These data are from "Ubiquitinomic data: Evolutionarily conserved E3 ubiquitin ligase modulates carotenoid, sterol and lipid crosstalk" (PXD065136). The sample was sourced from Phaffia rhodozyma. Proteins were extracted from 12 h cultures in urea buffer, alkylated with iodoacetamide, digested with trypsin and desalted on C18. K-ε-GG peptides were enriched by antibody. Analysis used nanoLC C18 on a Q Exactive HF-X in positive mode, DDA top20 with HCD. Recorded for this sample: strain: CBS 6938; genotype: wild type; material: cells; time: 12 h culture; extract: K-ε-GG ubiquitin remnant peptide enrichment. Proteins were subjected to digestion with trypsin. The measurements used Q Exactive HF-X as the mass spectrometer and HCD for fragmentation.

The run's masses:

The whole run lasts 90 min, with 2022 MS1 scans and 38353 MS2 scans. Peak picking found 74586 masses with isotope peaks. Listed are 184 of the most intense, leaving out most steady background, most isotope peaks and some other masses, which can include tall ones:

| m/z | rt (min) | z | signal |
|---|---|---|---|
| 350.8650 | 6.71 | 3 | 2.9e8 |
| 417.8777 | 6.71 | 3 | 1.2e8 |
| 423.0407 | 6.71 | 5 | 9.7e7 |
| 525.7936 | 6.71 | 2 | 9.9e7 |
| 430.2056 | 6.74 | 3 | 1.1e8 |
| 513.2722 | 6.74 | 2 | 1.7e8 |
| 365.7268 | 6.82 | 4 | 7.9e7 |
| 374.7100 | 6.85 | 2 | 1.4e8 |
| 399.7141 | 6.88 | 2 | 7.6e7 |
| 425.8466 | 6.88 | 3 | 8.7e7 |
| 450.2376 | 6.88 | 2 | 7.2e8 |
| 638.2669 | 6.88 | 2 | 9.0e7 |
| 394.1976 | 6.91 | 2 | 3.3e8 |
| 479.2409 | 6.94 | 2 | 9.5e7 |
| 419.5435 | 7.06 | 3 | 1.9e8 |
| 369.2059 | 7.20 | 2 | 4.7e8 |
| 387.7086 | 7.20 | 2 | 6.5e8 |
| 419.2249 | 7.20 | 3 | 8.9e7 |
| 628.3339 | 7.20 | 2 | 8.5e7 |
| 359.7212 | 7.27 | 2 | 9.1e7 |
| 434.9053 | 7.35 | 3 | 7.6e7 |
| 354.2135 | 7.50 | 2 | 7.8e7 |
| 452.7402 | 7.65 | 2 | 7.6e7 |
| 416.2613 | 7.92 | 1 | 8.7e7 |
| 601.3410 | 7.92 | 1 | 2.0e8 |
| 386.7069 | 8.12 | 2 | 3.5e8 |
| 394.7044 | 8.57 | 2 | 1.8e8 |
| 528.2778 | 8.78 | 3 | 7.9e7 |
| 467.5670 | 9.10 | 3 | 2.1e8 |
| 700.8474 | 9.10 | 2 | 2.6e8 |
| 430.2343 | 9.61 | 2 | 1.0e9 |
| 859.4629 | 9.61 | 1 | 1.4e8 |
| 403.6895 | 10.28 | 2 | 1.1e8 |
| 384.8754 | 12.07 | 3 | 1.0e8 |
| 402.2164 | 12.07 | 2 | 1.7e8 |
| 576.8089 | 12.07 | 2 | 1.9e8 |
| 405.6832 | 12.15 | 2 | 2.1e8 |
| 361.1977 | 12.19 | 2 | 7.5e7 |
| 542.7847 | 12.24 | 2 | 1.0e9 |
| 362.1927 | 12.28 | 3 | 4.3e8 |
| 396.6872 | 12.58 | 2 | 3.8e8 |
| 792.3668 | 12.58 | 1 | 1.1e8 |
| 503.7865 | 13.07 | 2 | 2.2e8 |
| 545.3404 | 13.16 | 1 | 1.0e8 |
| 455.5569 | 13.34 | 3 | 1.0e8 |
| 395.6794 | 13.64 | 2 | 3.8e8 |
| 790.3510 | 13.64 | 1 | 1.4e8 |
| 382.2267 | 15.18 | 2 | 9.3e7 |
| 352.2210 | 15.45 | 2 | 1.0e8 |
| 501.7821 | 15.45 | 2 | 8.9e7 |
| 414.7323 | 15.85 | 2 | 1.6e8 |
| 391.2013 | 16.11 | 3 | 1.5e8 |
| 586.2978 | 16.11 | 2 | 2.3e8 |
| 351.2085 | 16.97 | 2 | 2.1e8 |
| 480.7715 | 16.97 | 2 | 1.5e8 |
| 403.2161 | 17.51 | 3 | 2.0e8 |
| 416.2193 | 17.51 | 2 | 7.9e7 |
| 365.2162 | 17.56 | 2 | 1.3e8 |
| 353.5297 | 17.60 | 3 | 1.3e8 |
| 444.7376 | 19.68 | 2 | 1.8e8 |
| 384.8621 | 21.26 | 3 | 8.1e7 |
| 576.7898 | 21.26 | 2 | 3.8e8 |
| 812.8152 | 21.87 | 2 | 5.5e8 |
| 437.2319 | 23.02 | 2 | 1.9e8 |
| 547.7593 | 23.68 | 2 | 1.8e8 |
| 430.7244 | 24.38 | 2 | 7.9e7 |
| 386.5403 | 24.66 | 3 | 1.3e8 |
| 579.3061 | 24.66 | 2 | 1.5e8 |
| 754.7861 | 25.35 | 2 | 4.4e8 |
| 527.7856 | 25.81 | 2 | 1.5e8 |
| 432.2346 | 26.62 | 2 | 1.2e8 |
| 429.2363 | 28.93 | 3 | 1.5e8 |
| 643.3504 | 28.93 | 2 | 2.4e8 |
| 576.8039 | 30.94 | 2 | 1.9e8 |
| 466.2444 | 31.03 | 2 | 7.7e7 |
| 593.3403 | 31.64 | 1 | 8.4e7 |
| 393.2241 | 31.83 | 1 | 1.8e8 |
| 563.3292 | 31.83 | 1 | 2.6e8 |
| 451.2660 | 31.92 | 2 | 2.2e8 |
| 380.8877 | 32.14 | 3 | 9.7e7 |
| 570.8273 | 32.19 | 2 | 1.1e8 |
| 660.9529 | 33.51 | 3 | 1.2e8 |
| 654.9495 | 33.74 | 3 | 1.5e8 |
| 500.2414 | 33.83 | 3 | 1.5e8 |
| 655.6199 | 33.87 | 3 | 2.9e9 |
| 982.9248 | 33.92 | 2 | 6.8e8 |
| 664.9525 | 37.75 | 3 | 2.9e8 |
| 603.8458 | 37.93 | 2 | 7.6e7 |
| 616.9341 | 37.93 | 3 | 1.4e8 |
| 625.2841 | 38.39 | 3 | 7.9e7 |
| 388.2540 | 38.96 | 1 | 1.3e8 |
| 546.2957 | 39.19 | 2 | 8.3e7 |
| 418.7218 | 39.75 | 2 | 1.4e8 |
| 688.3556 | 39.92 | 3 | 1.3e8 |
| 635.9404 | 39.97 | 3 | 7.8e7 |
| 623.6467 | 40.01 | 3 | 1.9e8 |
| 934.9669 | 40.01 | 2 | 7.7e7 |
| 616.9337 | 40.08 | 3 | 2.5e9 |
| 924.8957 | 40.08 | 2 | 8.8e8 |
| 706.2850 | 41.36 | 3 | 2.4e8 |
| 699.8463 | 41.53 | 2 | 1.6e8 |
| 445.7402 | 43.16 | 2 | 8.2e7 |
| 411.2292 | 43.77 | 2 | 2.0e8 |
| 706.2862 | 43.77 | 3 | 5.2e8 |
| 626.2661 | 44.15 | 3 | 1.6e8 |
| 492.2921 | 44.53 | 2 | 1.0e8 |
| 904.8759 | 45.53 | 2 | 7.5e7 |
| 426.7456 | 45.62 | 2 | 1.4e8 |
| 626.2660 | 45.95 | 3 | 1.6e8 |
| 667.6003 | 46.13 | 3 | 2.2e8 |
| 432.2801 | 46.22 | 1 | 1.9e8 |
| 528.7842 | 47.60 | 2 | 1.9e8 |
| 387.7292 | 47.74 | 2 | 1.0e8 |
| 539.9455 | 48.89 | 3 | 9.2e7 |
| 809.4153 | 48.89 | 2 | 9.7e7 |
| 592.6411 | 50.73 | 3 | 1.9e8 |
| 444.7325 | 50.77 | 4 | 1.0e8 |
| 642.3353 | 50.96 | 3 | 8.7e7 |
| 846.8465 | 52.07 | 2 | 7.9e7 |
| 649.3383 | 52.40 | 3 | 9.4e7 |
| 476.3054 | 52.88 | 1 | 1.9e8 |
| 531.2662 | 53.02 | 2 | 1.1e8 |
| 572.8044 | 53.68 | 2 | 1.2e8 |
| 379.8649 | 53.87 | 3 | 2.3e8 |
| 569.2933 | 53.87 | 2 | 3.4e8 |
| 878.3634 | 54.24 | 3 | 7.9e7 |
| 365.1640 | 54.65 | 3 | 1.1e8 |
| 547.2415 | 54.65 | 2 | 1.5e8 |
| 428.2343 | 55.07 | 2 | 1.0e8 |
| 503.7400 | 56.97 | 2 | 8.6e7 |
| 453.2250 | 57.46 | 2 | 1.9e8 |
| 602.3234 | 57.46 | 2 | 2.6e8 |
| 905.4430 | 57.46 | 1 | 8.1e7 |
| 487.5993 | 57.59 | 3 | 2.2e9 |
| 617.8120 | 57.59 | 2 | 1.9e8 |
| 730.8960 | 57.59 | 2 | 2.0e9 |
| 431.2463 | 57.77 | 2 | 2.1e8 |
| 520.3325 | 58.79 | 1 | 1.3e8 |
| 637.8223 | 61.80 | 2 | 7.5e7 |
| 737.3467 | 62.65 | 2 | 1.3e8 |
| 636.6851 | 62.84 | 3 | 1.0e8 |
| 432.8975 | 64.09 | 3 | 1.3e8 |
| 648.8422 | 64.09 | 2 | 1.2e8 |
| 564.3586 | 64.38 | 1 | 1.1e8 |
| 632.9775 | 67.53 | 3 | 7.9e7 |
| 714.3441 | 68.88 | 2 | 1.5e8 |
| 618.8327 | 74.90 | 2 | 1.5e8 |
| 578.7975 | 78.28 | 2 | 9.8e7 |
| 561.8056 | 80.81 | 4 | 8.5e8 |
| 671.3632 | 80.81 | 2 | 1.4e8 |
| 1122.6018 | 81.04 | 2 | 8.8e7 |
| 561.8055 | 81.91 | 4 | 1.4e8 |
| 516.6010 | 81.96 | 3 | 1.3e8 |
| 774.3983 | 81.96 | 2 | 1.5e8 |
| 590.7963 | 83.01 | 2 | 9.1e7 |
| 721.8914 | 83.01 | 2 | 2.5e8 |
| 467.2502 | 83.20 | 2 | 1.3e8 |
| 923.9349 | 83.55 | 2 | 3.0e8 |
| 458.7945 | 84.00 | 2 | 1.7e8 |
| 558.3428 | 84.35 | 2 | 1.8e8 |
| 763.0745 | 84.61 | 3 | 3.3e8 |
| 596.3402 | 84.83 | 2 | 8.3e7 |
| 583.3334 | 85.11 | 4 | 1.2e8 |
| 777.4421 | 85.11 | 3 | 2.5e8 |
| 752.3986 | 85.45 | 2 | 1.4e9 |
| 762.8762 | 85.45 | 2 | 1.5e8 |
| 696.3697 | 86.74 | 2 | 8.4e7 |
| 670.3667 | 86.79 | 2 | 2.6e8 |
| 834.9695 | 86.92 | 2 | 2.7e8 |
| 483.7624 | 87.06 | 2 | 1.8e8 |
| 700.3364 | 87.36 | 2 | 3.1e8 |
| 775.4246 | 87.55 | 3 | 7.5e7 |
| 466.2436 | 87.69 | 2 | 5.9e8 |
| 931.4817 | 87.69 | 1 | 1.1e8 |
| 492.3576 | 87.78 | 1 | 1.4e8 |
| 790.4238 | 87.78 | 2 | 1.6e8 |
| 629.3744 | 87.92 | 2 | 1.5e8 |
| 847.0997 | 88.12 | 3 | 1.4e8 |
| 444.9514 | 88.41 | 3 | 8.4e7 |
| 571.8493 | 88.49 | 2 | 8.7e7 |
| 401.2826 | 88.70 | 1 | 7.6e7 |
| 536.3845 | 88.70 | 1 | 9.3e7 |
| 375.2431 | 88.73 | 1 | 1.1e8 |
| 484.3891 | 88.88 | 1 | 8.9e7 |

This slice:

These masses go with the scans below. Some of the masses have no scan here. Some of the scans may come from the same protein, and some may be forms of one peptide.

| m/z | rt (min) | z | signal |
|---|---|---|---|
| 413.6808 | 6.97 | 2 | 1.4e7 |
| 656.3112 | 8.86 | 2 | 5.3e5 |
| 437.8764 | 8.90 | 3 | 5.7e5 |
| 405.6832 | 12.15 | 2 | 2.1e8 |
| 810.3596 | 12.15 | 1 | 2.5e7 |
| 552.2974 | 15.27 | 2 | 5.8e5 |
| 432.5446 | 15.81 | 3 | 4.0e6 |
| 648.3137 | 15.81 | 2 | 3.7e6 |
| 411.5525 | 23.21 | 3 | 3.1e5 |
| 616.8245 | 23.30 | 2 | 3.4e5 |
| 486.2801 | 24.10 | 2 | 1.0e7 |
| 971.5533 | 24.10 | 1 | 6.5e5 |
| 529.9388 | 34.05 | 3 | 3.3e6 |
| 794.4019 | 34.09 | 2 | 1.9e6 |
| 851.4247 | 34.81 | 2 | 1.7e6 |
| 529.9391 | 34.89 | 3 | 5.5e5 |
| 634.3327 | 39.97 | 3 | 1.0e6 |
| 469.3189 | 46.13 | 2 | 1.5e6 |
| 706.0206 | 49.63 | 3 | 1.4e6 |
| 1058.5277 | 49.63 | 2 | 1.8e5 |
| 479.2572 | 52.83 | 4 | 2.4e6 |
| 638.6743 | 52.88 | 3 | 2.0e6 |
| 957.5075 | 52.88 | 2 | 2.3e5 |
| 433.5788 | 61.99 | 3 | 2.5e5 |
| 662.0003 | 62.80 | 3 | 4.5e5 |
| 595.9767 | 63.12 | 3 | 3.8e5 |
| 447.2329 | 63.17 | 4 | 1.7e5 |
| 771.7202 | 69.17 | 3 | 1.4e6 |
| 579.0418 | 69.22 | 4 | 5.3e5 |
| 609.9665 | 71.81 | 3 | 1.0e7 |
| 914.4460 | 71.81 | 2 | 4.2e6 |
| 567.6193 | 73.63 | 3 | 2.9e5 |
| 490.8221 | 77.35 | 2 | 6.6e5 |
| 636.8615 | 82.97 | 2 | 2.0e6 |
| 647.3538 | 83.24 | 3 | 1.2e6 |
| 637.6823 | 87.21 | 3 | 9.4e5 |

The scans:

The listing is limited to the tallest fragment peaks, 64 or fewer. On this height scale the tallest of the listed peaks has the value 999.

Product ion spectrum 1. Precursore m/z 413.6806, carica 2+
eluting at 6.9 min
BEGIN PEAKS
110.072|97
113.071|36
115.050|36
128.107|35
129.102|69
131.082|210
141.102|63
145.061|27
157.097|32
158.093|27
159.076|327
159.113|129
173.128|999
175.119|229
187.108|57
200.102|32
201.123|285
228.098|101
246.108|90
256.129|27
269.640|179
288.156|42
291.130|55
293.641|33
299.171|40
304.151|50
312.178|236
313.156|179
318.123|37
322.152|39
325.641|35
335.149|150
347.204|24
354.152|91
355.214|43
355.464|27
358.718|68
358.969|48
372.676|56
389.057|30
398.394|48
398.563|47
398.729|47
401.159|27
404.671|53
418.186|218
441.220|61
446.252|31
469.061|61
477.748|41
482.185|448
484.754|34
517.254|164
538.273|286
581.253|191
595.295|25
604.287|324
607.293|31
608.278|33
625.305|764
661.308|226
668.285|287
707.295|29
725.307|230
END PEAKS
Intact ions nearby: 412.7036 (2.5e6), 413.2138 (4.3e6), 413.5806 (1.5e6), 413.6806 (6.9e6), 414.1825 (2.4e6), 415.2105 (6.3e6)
Peaks accounted for: y1 = 175.119, y2 = 335.149, y3 = 482.185, y4 = 581.253, y4++ = 291.130, y5 = 668.285, y6 = 725.307, b2 = 159.076, b3 = 246.108, y1-NH3 = 158.093, y2-NH3 = 318.123, y3-CH4SO = 418.186, y4-CH4SO = 517.254, y5-CH4SO = 604.287, y5-H2O++ = 325.641, y6-CH4SO = 661.308, y6-H2O = 707.295, y6-H2O++ = 354.152, b3-H2O = 228.098, a2 = 131.082, prec-H2O++ = 404.671
Potential peptides:
1. TGSVM[Oxidation]C[Carbamidomethyl]R [very strong]
Source protein: Small ribosomal subunit protein uS5 (rps2, Q9C1U8, Phaffia rhodozyma)

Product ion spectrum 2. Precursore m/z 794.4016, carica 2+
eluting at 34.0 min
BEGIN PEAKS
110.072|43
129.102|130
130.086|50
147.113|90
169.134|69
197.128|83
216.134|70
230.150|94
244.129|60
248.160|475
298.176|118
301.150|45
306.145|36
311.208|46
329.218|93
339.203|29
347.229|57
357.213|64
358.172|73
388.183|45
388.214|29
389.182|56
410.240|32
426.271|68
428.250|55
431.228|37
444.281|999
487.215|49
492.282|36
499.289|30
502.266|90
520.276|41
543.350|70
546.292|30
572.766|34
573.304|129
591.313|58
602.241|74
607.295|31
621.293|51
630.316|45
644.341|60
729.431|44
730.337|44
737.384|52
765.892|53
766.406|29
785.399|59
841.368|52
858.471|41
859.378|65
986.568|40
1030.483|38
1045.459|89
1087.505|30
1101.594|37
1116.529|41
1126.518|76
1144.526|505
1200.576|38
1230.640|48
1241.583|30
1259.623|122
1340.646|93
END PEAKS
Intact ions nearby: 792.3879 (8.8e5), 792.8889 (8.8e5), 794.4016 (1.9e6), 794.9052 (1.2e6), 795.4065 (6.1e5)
Peaks accounted for: y1 = 147.113, y2 = 248.160, y3 = 347.229, y4 = 444.281, y5 = 543.350, y6 = 729.431, y7 = 858.471, y8 = 986.568, y9 = 1101.594, y10 = 1230.640, b2 = 358.172, b3 = 487.215, b4 = 602.241, b5 = 730.337, b6 = 859.378, b7 = 1045.459, b8 = 1144.526, b8++ = 572.766, b9 = 1241.583, b9++ = 621.293, b10 = 1340.646, y1-H2O = 129.102, y1-NH3 = 130.086, y2-H2O = 230.150, y3-H2O = 329.218, y4-H2O = 426.271, b6-H2O = 841.368, b8-H2O = 1126.518, a8 = 1116.529, prec-H2O++ = 785.399, int. VP-CO = 169.134, int. VP = 197.128, int. DK-CO = 216.134, int. DK = 244.129, int. PVT = 298.176
Potential peptides:
1. K[GG]DEDKEWVPVTK [very strong]
Source protein: Small ribosomal subunit protein uS5 (rps2, Q9C1U8, Phaffia rhodozyma)

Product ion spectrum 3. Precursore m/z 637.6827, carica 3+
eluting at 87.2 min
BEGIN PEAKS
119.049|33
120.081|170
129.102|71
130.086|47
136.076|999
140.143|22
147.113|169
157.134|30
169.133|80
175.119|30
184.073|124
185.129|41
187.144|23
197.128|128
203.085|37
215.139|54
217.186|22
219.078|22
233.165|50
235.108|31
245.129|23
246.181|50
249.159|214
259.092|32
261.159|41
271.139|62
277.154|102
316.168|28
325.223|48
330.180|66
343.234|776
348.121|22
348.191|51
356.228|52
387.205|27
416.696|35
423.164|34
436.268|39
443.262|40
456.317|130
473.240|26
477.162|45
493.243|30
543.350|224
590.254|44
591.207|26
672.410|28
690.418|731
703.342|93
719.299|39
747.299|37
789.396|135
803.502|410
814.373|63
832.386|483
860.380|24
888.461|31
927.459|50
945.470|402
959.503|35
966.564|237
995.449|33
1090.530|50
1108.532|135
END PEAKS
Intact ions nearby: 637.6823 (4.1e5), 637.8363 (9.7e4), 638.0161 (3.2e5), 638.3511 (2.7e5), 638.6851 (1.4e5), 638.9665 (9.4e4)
Peaks accounted for: y1 = 147.113, y2 = 246.181, y3 = 343.234, y4 = 456.317, y5 = 543.350, y6 = 690.418, y7 = 803.502, y8 = 966.564, b2 = 356.228, b3 = 443.262, b5 = 703.342, b6 = 832.386, b6++ = 416.696, b7 = 945.470, b7++ = 473.240, b8 = 1108.532, y1-H2O = 129.102, y1-NH3 = 130.086, y3-H2O = 325.223, y6-H2O = 672.410, b6-H2O = 814.373, b7-H2O = 927.459, b8-H2O = 1090.530, int. PV-CO = 169.133, int. PV = 197.128, int. SM = 219.078, int. LF-CO = 233.165, int. FS = 235.108, int. IY-CO = 249.159, int. EE = 259.092, int. LF = 261.159, int. IY = 277.154, int. LFS-H2O = 330.180, int. SME = 348.121, int. LFS = 348.191, int. SMEE = 477.162, imm. F = 120.081, imm. Y = 136.076
Potential peptides:
1. IK[GG]SMEEIYLFSLPVK [very strong]
Source protein: Small ribosomal subunit protein uS5 (rps2, Q9C1U8, Phaffia rhodozyma)

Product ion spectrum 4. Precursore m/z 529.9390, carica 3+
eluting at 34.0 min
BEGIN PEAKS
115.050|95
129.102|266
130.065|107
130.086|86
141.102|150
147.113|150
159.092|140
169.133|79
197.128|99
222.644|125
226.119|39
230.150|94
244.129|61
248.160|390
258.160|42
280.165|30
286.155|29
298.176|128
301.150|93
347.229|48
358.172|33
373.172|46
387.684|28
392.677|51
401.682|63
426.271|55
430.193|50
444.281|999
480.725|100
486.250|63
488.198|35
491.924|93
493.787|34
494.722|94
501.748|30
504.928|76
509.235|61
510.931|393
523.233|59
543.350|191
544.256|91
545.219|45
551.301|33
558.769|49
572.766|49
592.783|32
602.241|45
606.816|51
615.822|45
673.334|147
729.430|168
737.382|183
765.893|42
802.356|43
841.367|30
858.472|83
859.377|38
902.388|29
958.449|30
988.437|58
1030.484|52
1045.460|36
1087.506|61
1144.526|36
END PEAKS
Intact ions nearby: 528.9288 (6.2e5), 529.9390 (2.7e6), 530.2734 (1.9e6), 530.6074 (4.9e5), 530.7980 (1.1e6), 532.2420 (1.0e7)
The same neutral mass as scan 2, at another charge and at about the same time. The peaks in common include that scan's b8++, y1, y2, y3, y4, y5, y6 and y7.
Peaks accounted for: y1 = 147.113, y2 = 248.160, y3 = 347.229, y4 = 444.281, y4++ = 222.644, y5 = 543.350, y6 = 729.430, y7 = 858.472, y8++ = 493.787, y9++ = 551.301, y10++ = 615.822, y11++ = 673.334, b2 = 358.172, b4 = 602.241, b6 = 859.377, b6++ = 430.193, b7 = 1045.460, b7++ = 523.233, b8 = 1144.526, b8++ = 572.766, y1-H2O = 129.102, y1-NH3 = 130.086, y2-H2O = 230.150, y4-H2O = 426.271, y10-H2O++ = 606.816, b6-H2O = 841.367, int. VP-CO = 169.133, int. VP = 197.128, int. DK = 244.129, int. WV-CO = 258.160, int. PVT-H2O = 280.165, int. WV = 286.155, int. PVT = 298.176, int. EDK = 373.172, int. DEDK = 488.198, imm. W = 159.092
Potential peptides:
1. K[GG]DEDKEWVPVTK [very strong]
Source protein: Small ribosomal subunit protein uS5 (rps2, Q9C1U8, Phaffia rhodozyma)

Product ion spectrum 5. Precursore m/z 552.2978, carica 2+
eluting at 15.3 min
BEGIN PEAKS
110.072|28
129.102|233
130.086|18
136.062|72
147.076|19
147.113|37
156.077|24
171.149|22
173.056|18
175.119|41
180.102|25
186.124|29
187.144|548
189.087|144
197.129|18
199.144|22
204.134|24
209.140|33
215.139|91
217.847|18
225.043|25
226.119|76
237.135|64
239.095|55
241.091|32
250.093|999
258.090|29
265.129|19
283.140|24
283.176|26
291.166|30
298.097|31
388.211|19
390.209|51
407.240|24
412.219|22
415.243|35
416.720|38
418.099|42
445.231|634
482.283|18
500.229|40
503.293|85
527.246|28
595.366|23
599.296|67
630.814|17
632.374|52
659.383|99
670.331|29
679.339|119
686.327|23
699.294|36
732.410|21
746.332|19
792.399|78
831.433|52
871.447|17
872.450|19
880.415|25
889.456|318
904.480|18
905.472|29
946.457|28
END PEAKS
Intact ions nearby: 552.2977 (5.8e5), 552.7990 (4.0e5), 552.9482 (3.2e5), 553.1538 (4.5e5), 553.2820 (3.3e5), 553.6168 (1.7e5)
Peaks accounted for: y1 = 147.113, y2 = 204.134, y3 = 291.166, y5 = 632.374, y6 = 792.399, y7 = 889.456, y7++ = 445.231, b2 = 215.139, y1-H2O = 129.102, y1-NH3 = 130.086, y2-H2O = 186.124, y7-H2O = 871.447, b2-H2O = 197.129, a2 = 187.144, int. PC[Carbamidomethyl]K[GG] = 500.229, int. PC[Carbamidomethyl]K[GG]V = 599.296, int. PC[Carbamidomethyl]K[GG]VS = 686.327, y7-H2O isotope = 872.450
Potential peptides:
1. TIPC[Carbamidomethyl]K[GG]VSGK [very strong]
Source protein: Small ribosomal subunit protein uS5 (rps2, Q9C1U8, Phaffia rhodozyma)

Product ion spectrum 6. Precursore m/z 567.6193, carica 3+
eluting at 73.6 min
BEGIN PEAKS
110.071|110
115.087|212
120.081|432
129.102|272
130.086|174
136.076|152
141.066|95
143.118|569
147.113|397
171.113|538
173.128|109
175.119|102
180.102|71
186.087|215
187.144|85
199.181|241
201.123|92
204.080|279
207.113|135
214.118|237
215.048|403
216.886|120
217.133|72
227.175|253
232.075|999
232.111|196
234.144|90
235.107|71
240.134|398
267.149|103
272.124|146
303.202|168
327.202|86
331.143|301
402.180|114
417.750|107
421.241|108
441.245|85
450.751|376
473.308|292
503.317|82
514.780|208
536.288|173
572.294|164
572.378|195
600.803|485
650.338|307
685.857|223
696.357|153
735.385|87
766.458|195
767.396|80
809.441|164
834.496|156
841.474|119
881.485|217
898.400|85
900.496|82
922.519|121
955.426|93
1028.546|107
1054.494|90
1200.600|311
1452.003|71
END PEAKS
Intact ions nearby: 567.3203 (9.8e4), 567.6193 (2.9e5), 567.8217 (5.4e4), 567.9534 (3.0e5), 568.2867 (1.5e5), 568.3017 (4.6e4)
Peaks accounted for: y1 = 147.113, y3 = 303.202, y5 = 473.308, y6 = 572.378, y8 = 766.458, y9 = 881.485, y9++ = 441.245, y10 = 1028.546, y10++ = 514.780, y11++ = 572.294, y12 = 1200.600, y12++ = 600.803, y13++ = 650.338, y14++ = 685.857, y15++ = 735.385, b2 = 232.075, b3 = 331.143, b4 = 402.180, y1-H2O = 129.102, y1-NH3 = 130.086, a2 = 204.080, int. VA-CO = 143.118, int. VA = 171.113, int. VGD = 272.124, int. VAVG = 327.202, imm. H = 110.071, imm. F = 120.081
Potential peptides:
1. AC[Carbamidomethyl]VAVGDFDGHVGLGVK [very strong]
Source protein: Small ribosomal subunit protein uS5 (rps2, Q9C1U8, Phaffia rhodozyma)

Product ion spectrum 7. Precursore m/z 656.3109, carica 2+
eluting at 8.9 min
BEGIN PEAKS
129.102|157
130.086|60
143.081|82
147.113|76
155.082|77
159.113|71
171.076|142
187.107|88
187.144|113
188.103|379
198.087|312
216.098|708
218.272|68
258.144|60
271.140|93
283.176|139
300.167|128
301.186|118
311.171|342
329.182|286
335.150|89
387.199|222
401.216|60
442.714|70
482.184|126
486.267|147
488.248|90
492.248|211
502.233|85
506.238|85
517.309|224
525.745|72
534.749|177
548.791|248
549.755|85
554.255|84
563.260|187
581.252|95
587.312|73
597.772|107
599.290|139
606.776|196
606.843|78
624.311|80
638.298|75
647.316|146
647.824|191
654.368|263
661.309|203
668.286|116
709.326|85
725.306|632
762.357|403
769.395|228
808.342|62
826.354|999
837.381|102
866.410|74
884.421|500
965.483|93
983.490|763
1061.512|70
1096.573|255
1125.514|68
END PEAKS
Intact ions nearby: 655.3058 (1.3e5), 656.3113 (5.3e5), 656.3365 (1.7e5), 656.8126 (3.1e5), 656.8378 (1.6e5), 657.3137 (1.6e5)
Compared with scan 1, this peptide measures about 485.26 Da heavier. Shared peaks include that scan's y2, y3, y4, y5 and y6.
Peaks accounted for: y2 = 335.150, y3 = 482.184, y4 = 581.252, y5 = 668.286, y6 = 725.306, y7 = 826.354, y8++ = 534.749, y9 = 1125.514, y9++ = 563.260, y10++ = 606.776, b2 = 187.107, b4 = 486.267, b5 = 587.312, y6-CH4SO = 661.309, y7-CH4SO = 762.357, y7-H2O = 808.342, y8-H2O++ = 525.745, y9-CH4SO = 1061.512, y9-H2O++ = 554.255, y10-H2O++ = 597.772, a2 = 159.113, prec-CH4SO++ = 624.311, int. SGK[GG] = 387.199, int. GK[GG]T = 401.216, int. SGK[GG]T = 488.248
Potential peptides:
1. VSGK[GG]TGSVM[Oxidation]C[Carbamidomethyl]R [very strong]
Source protein: Small ribosomal subunit protein uS5 (rps2, Q9C1U8, Phaffia rhodozyma)

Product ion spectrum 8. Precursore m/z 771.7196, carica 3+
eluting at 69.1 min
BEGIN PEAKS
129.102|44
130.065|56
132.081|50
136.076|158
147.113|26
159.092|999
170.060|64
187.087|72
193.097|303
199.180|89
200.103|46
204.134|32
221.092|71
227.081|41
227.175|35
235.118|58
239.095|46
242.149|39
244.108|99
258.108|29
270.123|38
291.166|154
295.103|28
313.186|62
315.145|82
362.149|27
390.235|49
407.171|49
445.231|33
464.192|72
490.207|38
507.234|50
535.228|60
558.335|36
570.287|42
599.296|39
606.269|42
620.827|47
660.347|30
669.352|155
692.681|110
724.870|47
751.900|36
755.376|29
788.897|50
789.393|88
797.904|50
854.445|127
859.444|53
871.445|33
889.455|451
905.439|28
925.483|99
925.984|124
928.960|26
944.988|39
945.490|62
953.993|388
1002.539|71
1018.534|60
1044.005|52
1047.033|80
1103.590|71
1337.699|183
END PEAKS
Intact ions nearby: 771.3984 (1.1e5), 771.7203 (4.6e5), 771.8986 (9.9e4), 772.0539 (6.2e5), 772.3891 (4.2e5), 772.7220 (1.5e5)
Against scan 5, this peptide measures about 1209.56 Da heavier. Recurring here: scan 5's y1, y2, y3, y7 and y7++.
Peaks accounted for: y1 = 147.113, y2 = 204.134, y3 = 291.166, y4 = 390.235, y7 = 889.455, y7++ = 445.231, y8 = 1002.539, y9 = 1103.590, y10++ = 620.827, y11 = 1337.699, y11++ = 669.352, y13++ = 797.904, y14++ = 854.445, y16++ = 925.483, y17++ = 953.993, y18++ = 1047.033, b2 = 221.092, b3 = 407.171, b4 = 464.192, b5 = 535.228, b6 = 606.269, y1-H2O = 129.102, y7-H2O = 871.445, y11-H2O++ = 660.347, y12-H2O++ = 724.870, y13-H2O++ = 788.897, y13-NH3++ = 789.393, y17-H2O++ = 944.988, a2 = 193.097, a5 = 507.234, int. GAA = 200.103, int. PH = 235.118, int. LQ = 242.149, int. WG = 244.108, int. QE = 258.108, int. ALQ = 313.186, int. WGA = 315.145, int. PC[Carbamidomethyl]K[GG]V = 599.296, imm. Y = 136.076, imm. W = 159.092, y16++ isotope = 925.984, y17-H2O++ isotope = 945.490
Potential peptides:
1. GYWGAALQEPHTIPC[Carbamidomethyl]K[GG]VSGK [very strong]
Source protein: Small ribosomal subunit protein uS5 (rps2, Q9C1U8, Phaffia rhodozyma)

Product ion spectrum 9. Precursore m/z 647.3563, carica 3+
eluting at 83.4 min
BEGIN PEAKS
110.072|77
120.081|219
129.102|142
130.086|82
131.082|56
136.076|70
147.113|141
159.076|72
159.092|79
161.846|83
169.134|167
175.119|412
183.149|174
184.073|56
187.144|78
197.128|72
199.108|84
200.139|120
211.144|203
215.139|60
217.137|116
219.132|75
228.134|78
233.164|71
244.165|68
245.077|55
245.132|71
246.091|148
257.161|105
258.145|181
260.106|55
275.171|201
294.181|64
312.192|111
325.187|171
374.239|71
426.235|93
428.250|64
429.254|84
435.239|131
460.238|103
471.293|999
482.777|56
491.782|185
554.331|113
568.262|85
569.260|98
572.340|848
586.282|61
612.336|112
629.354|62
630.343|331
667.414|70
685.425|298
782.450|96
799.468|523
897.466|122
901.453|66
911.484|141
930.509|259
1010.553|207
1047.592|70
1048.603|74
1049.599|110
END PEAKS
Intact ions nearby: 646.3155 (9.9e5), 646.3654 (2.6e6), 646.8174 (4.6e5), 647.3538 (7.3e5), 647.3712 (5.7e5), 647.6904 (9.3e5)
Peaks accounted for: y1 = 147.113, y2 = 275.171, y3 = 374.239, y4 = 471.293, y5 = 572.340, y6 = 685.425, y7 = 799.468, y8 = 930.509, b2 = 211.144, b3 = 312.192, b5 = 667.414, b7 = 911.484, b8 = 1010.553, y1-H2O = 129.102, y1-NH3 = 130.086, y2-H2O = 257.161, y2-NH3 = 258.145, y5-H2O = 554.331, b3-H2O = 294.181, a2 = 183.149, int. PV-CO = 169.134, int. TL-CO = 187.144, int. PV = 197.128, int. PT = 199.108, int. NI-CO = 200.139, int. TL = 215.139, int. NI = 228.134, int. DE = 245.077, int. MN = 246.091, int. PVQ = 325.187, int. NITP = 426.235, int. K[GG]DEV = 586.282
Potential peptides:
1. LPTLK[GG]DEVMNITPVQK [very strong]
Source protein: Small ribosomal subunit protein uS5 (rps2, Q9C1U8, Phaffia rhodozyma)

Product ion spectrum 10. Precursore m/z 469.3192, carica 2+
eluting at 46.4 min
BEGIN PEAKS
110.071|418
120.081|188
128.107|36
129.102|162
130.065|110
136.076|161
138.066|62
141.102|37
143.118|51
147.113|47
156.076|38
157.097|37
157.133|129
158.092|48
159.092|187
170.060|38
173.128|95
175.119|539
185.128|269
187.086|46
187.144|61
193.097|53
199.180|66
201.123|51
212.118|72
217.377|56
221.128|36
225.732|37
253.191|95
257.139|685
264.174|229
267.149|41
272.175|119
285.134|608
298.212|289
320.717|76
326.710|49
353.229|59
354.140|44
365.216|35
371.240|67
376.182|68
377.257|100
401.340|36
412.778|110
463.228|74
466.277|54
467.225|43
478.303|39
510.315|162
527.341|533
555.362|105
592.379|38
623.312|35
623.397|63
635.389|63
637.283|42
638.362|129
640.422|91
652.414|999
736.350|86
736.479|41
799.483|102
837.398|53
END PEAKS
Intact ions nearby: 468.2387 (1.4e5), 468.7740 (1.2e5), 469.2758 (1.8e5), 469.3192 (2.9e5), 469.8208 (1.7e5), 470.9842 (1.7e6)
Peaks accounted for: y1 = 175.119, y4 = 527.341, y4++ = 264.174, y5 = 640.422, y5++ = 320.717, y6++ = 377.257, y7++ = 412.778, b2 = 185.128, b3 = 298.212, y1-NH3 = 158.092, y4-NH3 = 510.315, y5-NH3 = 623.397, y6-NH3 = 736.479, a2 = 157.133, int. PVR = 353.229
Potential peptides:
1. LAIIPVRR [very strong]
Source protein: Small ribosomal subunit protein uS5 (rps2, Q9C1U8, Phaffia rhodozyma)

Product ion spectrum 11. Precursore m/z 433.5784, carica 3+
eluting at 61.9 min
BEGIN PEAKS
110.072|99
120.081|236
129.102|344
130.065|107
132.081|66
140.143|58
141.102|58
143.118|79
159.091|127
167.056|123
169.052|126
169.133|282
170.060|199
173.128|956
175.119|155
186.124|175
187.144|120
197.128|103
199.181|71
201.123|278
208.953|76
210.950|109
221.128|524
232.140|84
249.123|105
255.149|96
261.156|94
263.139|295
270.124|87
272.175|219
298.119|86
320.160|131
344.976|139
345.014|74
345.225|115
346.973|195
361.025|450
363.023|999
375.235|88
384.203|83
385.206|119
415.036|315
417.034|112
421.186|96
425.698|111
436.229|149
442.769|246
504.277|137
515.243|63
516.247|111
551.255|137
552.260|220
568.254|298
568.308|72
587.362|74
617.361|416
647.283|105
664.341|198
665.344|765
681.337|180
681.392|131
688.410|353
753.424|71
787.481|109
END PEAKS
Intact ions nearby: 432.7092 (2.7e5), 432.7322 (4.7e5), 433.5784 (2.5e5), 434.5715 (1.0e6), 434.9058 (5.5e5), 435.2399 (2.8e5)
Peaks accounted for: y1 = 175.119, y2 = 232.140, y3 = 345.225, y4 = 587.362, y5 = 688.410, y6 = 787.481, y7++ = 442.769, b2-H2O = 298.119, imm. W = 159.091
Potential peptides:
1. EWVPVTK[GG]LGR [strong]
Source protein: Small ribosomal subunit protein uS5 (rps2, Q9C1U8, Phaffia rhodozyma)
Probable second peptide in the scan: WIFC[Carbamidomethyl]GGK (2+, m/z 434.21): y3 = 261.156, y4 = 421.186, y5 = 568.254, y6 = 681.337

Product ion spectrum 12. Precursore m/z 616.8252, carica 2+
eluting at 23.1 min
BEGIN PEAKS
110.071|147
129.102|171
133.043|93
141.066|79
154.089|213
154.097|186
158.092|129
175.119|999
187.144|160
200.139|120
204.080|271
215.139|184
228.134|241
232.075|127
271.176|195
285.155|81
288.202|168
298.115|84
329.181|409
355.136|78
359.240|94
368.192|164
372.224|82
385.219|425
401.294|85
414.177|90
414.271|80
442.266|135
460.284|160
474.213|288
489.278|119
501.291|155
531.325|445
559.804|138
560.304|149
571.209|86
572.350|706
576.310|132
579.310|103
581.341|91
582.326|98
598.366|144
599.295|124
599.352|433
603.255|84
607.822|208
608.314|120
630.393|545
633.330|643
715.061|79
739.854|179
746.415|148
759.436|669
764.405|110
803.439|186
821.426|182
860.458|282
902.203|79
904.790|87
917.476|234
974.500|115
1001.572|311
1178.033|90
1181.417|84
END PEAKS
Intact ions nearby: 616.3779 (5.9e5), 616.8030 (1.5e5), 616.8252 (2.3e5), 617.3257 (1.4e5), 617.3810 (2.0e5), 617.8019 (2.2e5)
Peaks accounted for: y1 = 175.119, y2 = 288.202, y3 = 359.240, y4 = 460.284, y5 = 531.325, y6 = 630.393, y7 = 759.436, y8 = 1001.572, y8++ = 501.291, b2 = 232.075, b3 = 474.213, b4 = 603.255, y1-NH3 = 158.092, y2-NH3 = 271.176, a1 = 133.043, a2 = 204.080, prec-H2O++ = 607.822, prec-NH3++ = 608.314
Potential peptides:
1. C[Carbamidomethyl]AK[GG]EVATAIR [very strong]
Source protein: Small ribosomal subunit protein uS5 (rps2, Q9C1U8, Phaffia rhodozyma)

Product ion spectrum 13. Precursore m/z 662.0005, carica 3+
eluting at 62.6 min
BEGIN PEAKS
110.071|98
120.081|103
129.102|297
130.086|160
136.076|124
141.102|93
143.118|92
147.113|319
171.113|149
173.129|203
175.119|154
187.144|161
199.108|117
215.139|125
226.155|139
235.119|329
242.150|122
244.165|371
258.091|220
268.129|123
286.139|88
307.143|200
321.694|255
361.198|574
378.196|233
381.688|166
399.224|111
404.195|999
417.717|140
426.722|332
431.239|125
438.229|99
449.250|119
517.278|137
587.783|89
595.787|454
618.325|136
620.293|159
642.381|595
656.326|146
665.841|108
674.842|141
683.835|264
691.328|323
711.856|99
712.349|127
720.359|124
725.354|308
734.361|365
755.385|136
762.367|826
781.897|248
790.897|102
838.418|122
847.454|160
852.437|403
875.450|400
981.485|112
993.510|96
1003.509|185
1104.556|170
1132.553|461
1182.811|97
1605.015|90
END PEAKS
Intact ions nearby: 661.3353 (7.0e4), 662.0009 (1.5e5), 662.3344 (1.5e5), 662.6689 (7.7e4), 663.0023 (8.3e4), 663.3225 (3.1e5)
Peaks accounted for: y1 = 147.113, y2 = 307.143, y3 = 404.195, y4 = 517.278, y5 = 618.325, y6 = 755.385, y6++ = 378.196, y7 = 852.437, y7++ = 426.722, y8 = 981.485, b5 = 620.293, b6 = 691.328, b7 = 762.367, b7++ = 381.688, b8 = 875.450, b8++ = 438.229, b9 = 1003.509, b10 = 1132.553, b12++ = 683.835, b13++ = 734.361, b14++ = 790.897, y1-H2O = 129.102, y1-NH3 = 130.086, y7-H2O++ = 417.717, b13-H2O++ = 725.354, b14-H2O++ = 781.897, a8 = 847.454, a10 = 1104.556, prec-NH3+++ = 656.326, int. TI-CO = 187.144, int. TI = 215.139, int. PH = 235.119, int. LQ = 242.150, int. PC[Carbamidomethyl] = 258.091, int. PHTI = 449.250, imm. H = 110.071, imm. Y = 136.076
Potential peptides:
1. RGYWGAALQEPHTIPC[Carbamidomethyl]K [very strong]
Source protein: Small ribosomal subunit protein uS5 (rps2, Q9C1U8, Phaffia rhodozyma)

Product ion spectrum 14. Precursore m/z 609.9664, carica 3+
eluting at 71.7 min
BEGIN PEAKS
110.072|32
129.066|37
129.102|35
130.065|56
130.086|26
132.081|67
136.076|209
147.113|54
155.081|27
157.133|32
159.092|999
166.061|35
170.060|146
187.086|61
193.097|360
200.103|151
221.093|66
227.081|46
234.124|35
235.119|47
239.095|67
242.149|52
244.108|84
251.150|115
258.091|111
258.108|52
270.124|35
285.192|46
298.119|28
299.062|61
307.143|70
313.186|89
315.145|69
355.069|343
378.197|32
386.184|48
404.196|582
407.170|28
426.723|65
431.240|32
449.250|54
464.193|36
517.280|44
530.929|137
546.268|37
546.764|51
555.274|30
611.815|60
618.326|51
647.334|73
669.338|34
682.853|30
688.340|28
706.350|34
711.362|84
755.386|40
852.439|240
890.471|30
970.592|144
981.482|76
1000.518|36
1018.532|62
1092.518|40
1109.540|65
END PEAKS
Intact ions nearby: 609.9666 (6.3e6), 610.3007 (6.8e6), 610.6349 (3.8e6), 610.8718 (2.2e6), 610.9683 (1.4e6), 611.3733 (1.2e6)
Compared with scan 13, the neutral mass is about 156.10 Da lighter. The peaks in common include scan 13's y3, y4, y5, y6, y6++, y7, y7++ and y8. Moved by the same mass: that scan's b5 to 464.193 (b4 here).
Peaks accounted for: y1 = 147.113, y2 = 307.143, y3 = 404.196, y4 = 517.280, y5 = 618.326, y6 = 755.386, y6++ = 378.197, y7 = 852.439, y7++ = 426.723, y8 = 981.482, y9 = 1109.540, y9++ = 555.274, y10++ = 611.815, y11++ = 647.334, y12++ = 682.853, y13++ = 711.362, b2 = 221.093, b3 = 407.170, b4 = 464.193, y1-H2O = 129.102, y1-NH3 = 130.086, y3-H2O = 386.184, y9-NH3 = 1092.518, y9-H2O++ = 546.268, y9-NH3++ = 546.764, a2 = 193.097, int. GA = 129.066, int. GAA = 200.103, int. PH = 235.119, int. LQ = 242.149, int. WG = 244.108, int. PC[Carbamidomethyl] = 258.091, int. QE = 258.108, int. ALQ = 313.186, int. WGA = 315.145, int. PHTI = 449.250, imm. H = 110.072, imm. Y = 136.076, imm. W = 159.092
Potential peptides:
1. GYWGAALQEPHTIPC[Carbamidomethyl]K [very strong]
Source protein: Small ribosomal subunit protein uS5 (rps2, Q9C1U8, Phaffia rhodozyma)

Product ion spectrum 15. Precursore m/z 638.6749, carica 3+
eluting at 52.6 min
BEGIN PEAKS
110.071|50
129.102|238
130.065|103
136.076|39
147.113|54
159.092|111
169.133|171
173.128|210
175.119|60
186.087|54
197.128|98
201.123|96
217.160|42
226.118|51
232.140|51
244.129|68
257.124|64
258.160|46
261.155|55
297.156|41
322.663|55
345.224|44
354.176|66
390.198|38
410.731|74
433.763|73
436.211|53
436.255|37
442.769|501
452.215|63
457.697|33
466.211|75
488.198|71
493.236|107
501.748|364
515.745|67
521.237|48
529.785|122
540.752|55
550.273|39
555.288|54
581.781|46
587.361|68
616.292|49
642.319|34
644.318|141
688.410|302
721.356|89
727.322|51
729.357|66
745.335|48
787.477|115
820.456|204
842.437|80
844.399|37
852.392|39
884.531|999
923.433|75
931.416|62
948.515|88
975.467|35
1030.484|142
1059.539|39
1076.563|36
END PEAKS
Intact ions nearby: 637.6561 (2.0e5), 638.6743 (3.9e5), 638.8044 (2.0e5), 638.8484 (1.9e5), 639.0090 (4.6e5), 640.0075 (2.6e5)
Compared with scan 11, the neutral mass is about 615.29 Da heavier. The peaks in common include scan 11's y1, y2, y3, y4, y5, y6 and y7++.
Peaks accounted for: y1 = 175.119, y2 = 232.140, y3 = 345.224, y4 = 587.361, y5 = 688.410, y6 = 787.477, y7 = 884.531, y7++ = 442.769, b2 = 244.129, b4 = 488.198, b5 = 616.292, b6 = 745.335, b7 = 931.416, b7++ = 466.211, b8 = 1030.484, b8++ = 515.745, y7-H2O++ = 433.763, b2-H2O = 226.118, b6-H2O = 727.322, b7-NH3++ = 457.697, int. VP-CO = 169.133, int. VT-CO = 173.128, int. VP = 197.128, int. VT = 201.123, imm. W = 159.092
Potential peptides:
1. KDEDKEWVPVTK[GG]LGR [very strong]
Source protein: Small ribosomal subunit protein uS5 (rps2, Q9C1U8, Phaffia rhodozyma)

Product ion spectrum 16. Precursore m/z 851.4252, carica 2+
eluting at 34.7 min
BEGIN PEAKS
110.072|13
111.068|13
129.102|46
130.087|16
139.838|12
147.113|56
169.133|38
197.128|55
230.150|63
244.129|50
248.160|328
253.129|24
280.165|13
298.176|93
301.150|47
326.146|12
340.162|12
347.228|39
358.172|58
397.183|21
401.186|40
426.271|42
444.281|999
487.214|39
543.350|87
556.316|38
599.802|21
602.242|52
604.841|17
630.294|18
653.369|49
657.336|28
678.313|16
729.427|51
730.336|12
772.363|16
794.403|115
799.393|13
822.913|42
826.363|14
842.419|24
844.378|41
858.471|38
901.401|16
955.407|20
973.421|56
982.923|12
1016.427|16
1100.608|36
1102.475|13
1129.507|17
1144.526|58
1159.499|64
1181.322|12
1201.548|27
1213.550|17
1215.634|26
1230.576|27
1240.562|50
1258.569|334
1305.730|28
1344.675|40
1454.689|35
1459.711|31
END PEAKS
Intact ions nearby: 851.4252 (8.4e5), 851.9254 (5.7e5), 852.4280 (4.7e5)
Peaks accounted for: none made
Potential peptides: unassigned

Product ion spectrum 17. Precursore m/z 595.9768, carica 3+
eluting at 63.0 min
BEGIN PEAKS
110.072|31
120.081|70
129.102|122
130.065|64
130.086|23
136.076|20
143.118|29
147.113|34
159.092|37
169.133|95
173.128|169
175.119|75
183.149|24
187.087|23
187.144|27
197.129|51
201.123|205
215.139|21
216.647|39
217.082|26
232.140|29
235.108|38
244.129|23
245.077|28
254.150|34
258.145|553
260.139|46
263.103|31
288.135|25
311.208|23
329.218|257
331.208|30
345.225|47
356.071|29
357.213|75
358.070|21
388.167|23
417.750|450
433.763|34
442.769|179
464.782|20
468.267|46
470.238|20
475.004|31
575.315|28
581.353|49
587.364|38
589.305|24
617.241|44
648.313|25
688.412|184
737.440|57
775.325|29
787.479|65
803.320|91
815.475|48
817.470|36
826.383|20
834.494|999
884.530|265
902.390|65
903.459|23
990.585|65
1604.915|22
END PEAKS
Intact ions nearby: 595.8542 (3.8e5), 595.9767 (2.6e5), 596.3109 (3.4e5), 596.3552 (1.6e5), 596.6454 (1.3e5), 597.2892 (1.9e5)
Against scan 15, the neutral mass is about 128.09 Da lighter. Recurring here: scan 15's y1, y2, y3, y4, y5, y6, y7 and y7++. Moved by the same mass: scan 15's b6 to 617.241 (b5 here), b7 to 803.320 (b6 here), b8 to 902.390 (b7 here).
Peaks accounted for: y1 = 175.119, y2 = 232.140, y3 = 345.225, y4 = 587.364, y5 = 688.412, y6 = 787.479, y7 = 884.530, y7++ = 442.769, b2 = 245.077, b5 = 617.241, b6 = 803.320, b7 = 902.390, y7-H2O++ = 433.763, a2 = 217.082, a6 = 775.325, imm. W = 159.092
Potential peptides:
1. DEDKEWVPVTK[GG]LGR [very strong]
Source protein: Small ribosomal subunit protein uS5 (rps2, Q9C1U8, Phaffia rhodozyma)

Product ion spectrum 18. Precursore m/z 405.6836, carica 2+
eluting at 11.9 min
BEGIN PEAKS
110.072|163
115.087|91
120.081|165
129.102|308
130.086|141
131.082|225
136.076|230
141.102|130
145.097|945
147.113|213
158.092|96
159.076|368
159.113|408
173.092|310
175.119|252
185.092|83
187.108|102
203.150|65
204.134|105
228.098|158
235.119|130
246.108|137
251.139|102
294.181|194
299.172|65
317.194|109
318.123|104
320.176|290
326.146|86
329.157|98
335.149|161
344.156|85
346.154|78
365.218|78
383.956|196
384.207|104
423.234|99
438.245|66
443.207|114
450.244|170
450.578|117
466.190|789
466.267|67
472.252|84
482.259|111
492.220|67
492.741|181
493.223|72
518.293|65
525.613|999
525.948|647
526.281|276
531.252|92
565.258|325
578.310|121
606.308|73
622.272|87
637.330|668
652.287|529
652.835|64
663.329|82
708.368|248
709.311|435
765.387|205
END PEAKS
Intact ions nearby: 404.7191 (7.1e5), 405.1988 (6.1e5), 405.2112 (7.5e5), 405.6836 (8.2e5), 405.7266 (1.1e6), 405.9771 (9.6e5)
Relative to scan 1, the neutral mass is about 15.99 Da lighter. Recurring here: that scan's b2, b3, y1 and y2. Moved by the same mass: scan 1's y3 to 466.190, y4 to 565.258, y5 to 652.287, y6 to 709.311.
Peaks accounted for: y1 = 175.119, y2 = 335.149, y3 = 466.190, y4 = 565.258, y5 = 652.287, y6 = 709.311, b2 = 159.076, b3 = 246.108, y1-NH3 = 158.092, y2-NH3 = 318.123, y6-H2O++ = 346.154, b3-H2O = 228.098, a2 = 131.082
Potential peptides:
1. TGSVMC[Carbamidomethyl]R [very strong]
Source protein: Small ribosomal subunit protein uS5 (rps2, Q9C1U8, Phaffia rhodozyma)

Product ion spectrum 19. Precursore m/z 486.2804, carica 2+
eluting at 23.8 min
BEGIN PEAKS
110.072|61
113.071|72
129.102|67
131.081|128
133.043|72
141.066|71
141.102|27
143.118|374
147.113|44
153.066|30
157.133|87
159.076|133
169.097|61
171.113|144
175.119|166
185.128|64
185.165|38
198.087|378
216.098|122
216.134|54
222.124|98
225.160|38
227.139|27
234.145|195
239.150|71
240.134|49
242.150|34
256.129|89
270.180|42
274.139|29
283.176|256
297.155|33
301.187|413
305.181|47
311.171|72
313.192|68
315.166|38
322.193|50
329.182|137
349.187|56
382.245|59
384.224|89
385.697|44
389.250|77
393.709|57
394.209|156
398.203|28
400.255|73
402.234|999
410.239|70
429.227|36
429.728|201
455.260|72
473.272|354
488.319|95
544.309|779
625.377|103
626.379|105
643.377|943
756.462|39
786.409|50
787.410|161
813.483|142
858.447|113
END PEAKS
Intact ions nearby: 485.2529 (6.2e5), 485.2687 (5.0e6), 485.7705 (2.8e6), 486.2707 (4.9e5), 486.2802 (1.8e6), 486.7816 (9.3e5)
Peaks accounted for: y1 = 147.113, y2 = 234.145, y3 = 305.181, y4 = 402.234, y5 = 473.272, y6 = 544.309, y7 = 643.377, y7++ = 322.193, y8 = 756.462, y9 = 813.483, b2 = 159.076, b3 = 216.098, b4 = 329.182, y1-H2O = 129.102, y2-H2O = 216.134, y4-H2O = 384.224, y5-H2O = 455.260, b2-H2O = 141.066, b3-H2O = 198.087, b4-H2O = 311.171, b5-H2O = 410.239, a2 = 131.081, a4 = 301.187, int. AP-CO = 141.102, int. GI-CO = 143.118, int. AP = 169.097, int. GI = 171.113, int. AAP = 240.134, int. VAA = 242.150, int. PAS = 256.129, int. GIV = 270.180
Potential peptides:
1. GTGIVAAPASK [very strong]
Source protein: Small ribosomal subunit protein uS5 (rps2, Q9C1U8, Phaffia rhodozyma)

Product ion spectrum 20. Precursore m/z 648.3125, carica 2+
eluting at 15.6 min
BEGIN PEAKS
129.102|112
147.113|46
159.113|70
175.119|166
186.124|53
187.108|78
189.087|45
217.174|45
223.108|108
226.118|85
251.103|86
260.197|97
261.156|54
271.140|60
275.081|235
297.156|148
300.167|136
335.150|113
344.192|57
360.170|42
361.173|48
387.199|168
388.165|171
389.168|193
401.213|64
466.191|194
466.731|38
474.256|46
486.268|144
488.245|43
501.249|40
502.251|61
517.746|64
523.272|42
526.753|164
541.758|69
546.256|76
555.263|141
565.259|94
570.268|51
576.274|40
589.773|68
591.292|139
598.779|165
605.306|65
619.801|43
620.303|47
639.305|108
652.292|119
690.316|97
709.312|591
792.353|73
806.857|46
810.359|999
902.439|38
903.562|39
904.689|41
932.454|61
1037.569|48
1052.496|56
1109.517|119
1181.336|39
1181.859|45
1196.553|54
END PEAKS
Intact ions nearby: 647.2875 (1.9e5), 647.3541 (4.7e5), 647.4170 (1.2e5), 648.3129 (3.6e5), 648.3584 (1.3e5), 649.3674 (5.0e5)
Compared with scan 7, the neutral mass is about 16.00 Da lighter. Shared peaks include that scan's b2, b4 and y2. Shifted by that mass: scan 7's y3 to 466.191, y4 to 565.259, y5 to 652.292, y6 to 709.312, y7 to 810.359.
Peaks accounted for: y1 = 175.119, y2 = 335.150, y3 = 466.191, y4 = 565.259, y5 = 652.292, y6 = 709.312, y7 = 810.359, y8 = 1052.496, y8++ = 526.753, y9 = 1109.517, y9++ = 555.263, y10 = 1196.553, y10++ = 598.779, b2 = 187.108, b4 = 486.268, y7-H2O = 792.353, y8-H2O++ = 517.746, y9-H2O++ = 546.256, y10-H2O++ = 589.773, b3-H2O = 226.118, a2 = 159.113, prec-H2O++ = 639.305, int. GK[GG] = 300.167, int. K[GG]T = 344.192, int. SGK[GG] = 387.199, int. GK[GG]T = 401.213, int. SGK[GG]T = 488.245
Potential peptides:
1. VSGK[GG]TGSVMC[Carbamidomethyl]R [very strong]
Source protein: Small ribosomal subunit protein uS5 (rps2, Q9C1U8, Phaffia rhodozyma)

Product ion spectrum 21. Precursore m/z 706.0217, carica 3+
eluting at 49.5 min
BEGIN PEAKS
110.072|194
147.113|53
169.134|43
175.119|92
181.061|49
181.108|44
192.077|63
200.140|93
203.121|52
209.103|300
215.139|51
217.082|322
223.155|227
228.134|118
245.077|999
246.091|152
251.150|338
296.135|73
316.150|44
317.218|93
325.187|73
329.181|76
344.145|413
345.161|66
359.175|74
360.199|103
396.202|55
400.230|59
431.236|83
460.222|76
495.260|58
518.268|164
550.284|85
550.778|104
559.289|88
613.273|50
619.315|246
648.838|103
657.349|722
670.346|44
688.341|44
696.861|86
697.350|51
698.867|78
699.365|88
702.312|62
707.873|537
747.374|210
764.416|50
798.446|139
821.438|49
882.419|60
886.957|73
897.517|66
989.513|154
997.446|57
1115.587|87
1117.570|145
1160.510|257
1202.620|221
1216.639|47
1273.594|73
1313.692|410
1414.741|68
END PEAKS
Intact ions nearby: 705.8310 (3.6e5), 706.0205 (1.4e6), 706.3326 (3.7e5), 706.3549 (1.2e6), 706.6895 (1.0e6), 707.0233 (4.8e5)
Peaks accounted for: y1 = 175.119, y3 = 360.199, y4 = 431.236, y5 = 518.268, y6 = 619.315, y7 = 747.374, y8 = 989.513, y8++ = 495.260, y9 = 1117.570, y9++ = 559.289, y10 = 1216.639, y11 = 1313.692, y11++ = 657.349, y12 = 1414.741, y12++ = 707.873, y13++ = 764.416, y14++ = 821.438, y15++ = 886.957, b2 = 245.077, b3 = 344.145, b6 = 702.312, y9-H2O++ = 550.284, y9-NH3++ = 550.778, y11-NH3++ = 648.838, y12-H2O++ = 698.867, y12-NH3++ = 699.365, a2 = 217.082, a3 = 316.150, int. NI-CO = 200.140, int. IT = 215.139, int. NI = 228.134, int. MN = 246.091, int. PVQ = 325.187, int. NIT = 329.181, int. VMN = 345.161, int. MNI = 359.175, int. MNIT = 460.222
Potential peptides:
1. DEVMNITPVQK[GG]QTSAGQR [very strong]
Source protein: Small ribosomal subunit protein uS5 (rps2, Q9C1U8, Phaffia rhodozyma)
Probable second peptide in the scan: AHSSMVGVELPQR (2+, m/z 705.86): b2 = 209.103, b3 = 296.135, y3 = 400.230, b6 = 613.273, y7 = 798.446, y8 = 897.517, y10 = 1115.587, y11 = 1202.620

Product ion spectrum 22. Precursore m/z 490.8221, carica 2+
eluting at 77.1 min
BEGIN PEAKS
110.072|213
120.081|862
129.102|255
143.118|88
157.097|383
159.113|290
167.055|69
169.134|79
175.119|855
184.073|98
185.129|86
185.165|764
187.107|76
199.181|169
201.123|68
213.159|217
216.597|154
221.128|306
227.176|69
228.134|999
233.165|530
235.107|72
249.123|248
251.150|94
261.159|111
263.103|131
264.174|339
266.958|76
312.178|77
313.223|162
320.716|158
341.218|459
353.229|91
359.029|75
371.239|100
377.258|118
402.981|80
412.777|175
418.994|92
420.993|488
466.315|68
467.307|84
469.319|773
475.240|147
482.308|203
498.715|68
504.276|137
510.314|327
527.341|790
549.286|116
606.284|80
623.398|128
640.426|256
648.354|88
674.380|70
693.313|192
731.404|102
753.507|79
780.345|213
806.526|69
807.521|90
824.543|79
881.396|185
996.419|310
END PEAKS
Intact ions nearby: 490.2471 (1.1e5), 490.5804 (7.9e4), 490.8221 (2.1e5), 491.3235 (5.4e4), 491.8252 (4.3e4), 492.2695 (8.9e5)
Against scan 10, this peptide measures about 43.01 Da heavier. The peaks in common include that scan's y1, y4, y4++, y5, y5++, y6++ and y7++. Shifted by that mass: scan 10's b2 to 228.134, b3 to 341.218.
Peaks accounted for: y1 = 175.119, y4 = 527.341, y4++ = 264.174, y5 = 640.426, y5++ = 320.716, y6 = 753.507, y6++ = 377.258, y7 = 824.543, y7++ = 412.777, b1 = 157.097, b2 = 228.134, b3 = 341.218, b7 = 806.526, y4-NH3 = 510.314, y5-NH3 = 623.398, y7-NH3 = 807.521, a1 = 129.102, a3 = 313.223, prec-NH3++ = 482.308, int. AI = 185.129, int. II-CO = 199.181, int. II = 227.176, int. PVR = 353.229, int. IPVR = 466.315
Potential peptides:
1. [Carbamyl]-LAIIPVRR [strong]
Source protein: Small ribosomal subunit protein uS5 (rps2, Q9C1U8, Phaffia rhodozyma)

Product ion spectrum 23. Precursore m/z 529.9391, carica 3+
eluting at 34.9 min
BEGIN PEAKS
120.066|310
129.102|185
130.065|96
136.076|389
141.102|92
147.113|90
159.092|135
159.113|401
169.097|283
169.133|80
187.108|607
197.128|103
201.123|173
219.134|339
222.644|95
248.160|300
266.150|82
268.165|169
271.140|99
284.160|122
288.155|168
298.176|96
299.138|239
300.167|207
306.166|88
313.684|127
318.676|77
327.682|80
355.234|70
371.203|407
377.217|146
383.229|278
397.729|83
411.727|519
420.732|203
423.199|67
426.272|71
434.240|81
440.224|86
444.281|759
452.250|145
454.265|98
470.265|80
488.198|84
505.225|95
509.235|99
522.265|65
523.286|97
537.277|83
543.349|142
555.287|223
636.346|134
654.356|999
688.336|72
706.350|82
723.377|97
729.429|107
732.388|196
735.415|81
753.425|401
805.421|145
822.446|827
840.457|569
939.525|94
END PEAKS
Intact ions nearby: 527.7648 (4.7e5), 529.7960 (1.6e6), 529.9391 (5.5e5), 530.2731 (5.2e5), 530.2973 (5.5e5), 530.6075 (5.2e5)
The same precursor as scan 4. A modification may sit on another residue here, which would move the fragments between the two sites. Recurring here: that scan's y1, y2, y4, y4++, y5 and y6.
Peaks accounted for: y1 = 147.113, y2 = 248.160, y4 = 444.281, y4++ = 222.644, y5 = 543.349, y6 = 729.429, b4 = 488.198, y1-H2O = 129.102, y4-H2O = 426.272, y7-H2O = 840.457, y7-H2O++ = 420.732, imm. W = 159.092
Potential peptides:
1. KDEDK[GG]EWVPVTK [strong]
2. K[GG]DEDKEWVPVTK [very weak]
The fragments leave the site open.
Source protein: Small ribosomal subunit protein uS5 (rps2, Q9C1U8, Phaffia rhodozyma)

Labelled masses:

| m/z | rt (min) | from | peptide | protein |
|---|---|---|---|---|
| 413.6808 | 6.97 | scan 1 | TGSVM[Oxidation]C[Carbamidomethyl]R | rps2 |
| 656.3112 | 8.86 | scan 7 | VSGK[GG]TGSVM[Oxidation]C[Carbamidomethyl]R | rps2 |
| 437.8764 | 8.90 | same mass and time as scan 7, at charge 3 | VSGK[GG]TGSVM[Oxidation]C[Carbamidomethyl]R | rps2 |
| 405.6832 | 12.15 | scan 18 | TGSVMC[Carbamidomethyl]R | rps2 |
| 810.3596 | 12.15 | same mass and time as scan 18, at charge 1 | TGSVMC[Carbamidomethyl]R | rps2 |
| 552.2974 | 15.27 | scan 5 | TIPC[Carbamidomethyl]K[GG]VSGK | rps2 |
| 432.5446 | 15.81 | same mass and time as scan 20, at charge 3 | VSGK[GG]TGSVMC[Carbamidomethyl]R | rps2 |
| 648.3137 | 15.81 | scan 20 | VSGK[GG]TGSVMC[Carbamidomethyl]R | rps2 |
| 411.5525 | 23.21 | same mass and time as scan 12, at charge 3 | C[Carbamidomethyl]AK[GG]EVATAIR | rps2 |
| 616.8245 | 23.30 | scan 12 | C[Carbamidomethyl]AK[GG]EVATAIR | rps2 |
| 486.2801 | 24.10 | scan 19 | GTGIVAAPASK | rps2 |
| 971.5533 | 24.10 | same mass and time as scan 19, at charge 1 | GTGIVAAPASK | rps2 |
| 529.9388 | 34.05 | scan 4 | K[GG]DEDKEWVPVTK | rps2 |
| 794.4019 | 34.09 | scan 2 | K[GG]DEDKEWVPVTK | rps2 |
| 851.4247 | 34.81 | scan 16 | unknown | - |
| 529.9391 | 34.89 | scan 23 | KDEDK[GG]EWVPVTK (site uncertain) | rps2 |
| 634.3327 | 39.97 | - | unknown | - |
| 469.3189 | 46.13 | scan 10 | LAIIPVRR | rps2 |
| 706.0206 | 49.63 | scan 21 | DEVMNITPVQK[GG]QTSAGQR | rps2 |
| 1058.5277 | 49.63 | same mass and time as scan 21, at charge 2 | DEVMNITPVQK[GG]QTSAGQR | rps2 |
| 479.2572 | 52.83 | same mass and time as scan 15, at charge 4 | KDEDKEWVPVTK[GG]LGR | rps2 |
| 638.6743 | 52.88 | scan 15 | KDEDKEWVPVTK[GG]LGR | rps2 |
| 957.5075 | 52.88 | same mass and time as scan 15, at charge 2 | KDEDKEWVPVTK[GG]LGR | rps2 |
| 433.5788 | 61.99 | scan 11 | EWVPVTK[GG]LGR | rps2 |
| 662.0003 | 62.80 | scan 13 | RGYWGAALQEPHTIPC[Carbamidomethyl]K | rps2 |
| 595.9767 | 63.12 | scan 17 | DEDKEWVPVTK[GG]LGR | rps2 |
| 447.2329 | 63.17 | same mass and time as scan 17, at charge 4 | DEDKEWVPVTK[GG]LGR | rps2 |
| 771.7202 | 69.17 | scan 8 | GYWGAALQEPHTIPC[Carbamidomethyl]K[GG]VSGK | rps2 |
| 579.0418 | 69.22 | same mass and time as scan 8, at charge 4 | GYWGAALQEPHTIPC[Carbamidomethyl]K[GG]VSGK | rps2 |
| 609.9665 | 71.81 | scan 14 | GYWGAALQEPHTIPC[Carbamidomethyl]K | rps2 |
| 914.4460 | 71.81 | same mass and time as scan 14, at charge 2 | GYWGAALQEPHTIPC[Carbamidomethyl]K | rps2 |
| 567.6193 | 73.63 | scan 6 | AC[Carbamidomethyl]VAVGDFDGHVGLGVK | rps2 |
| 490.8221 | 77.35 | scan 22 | [Carbamyl]-LAIIPVRR | rps2 |
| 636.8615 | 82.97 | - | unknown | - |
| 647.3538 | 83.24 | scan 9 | LPTLK[GG]DEVMNITPVQK | rps2 |
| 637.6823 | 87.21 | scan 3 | IK[GG]SMEEIYLFSLPVK | rps2 |

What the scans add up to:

- Scans 1, 2, 3, 4, 5, 6, 7, 8, 9, 10, 11, 12, 13, 14, 15, 17, 18, 19, 20, 21, 22 and 23: 17 peptides of Small ribosomal subunit protein uS5 (rps2, Q9C1U8, Phaffia rhodozyma). These scans cover residues 36-50, 57-71, 80-102, 107-133, 141-175 and 182-192 of its 262 residues.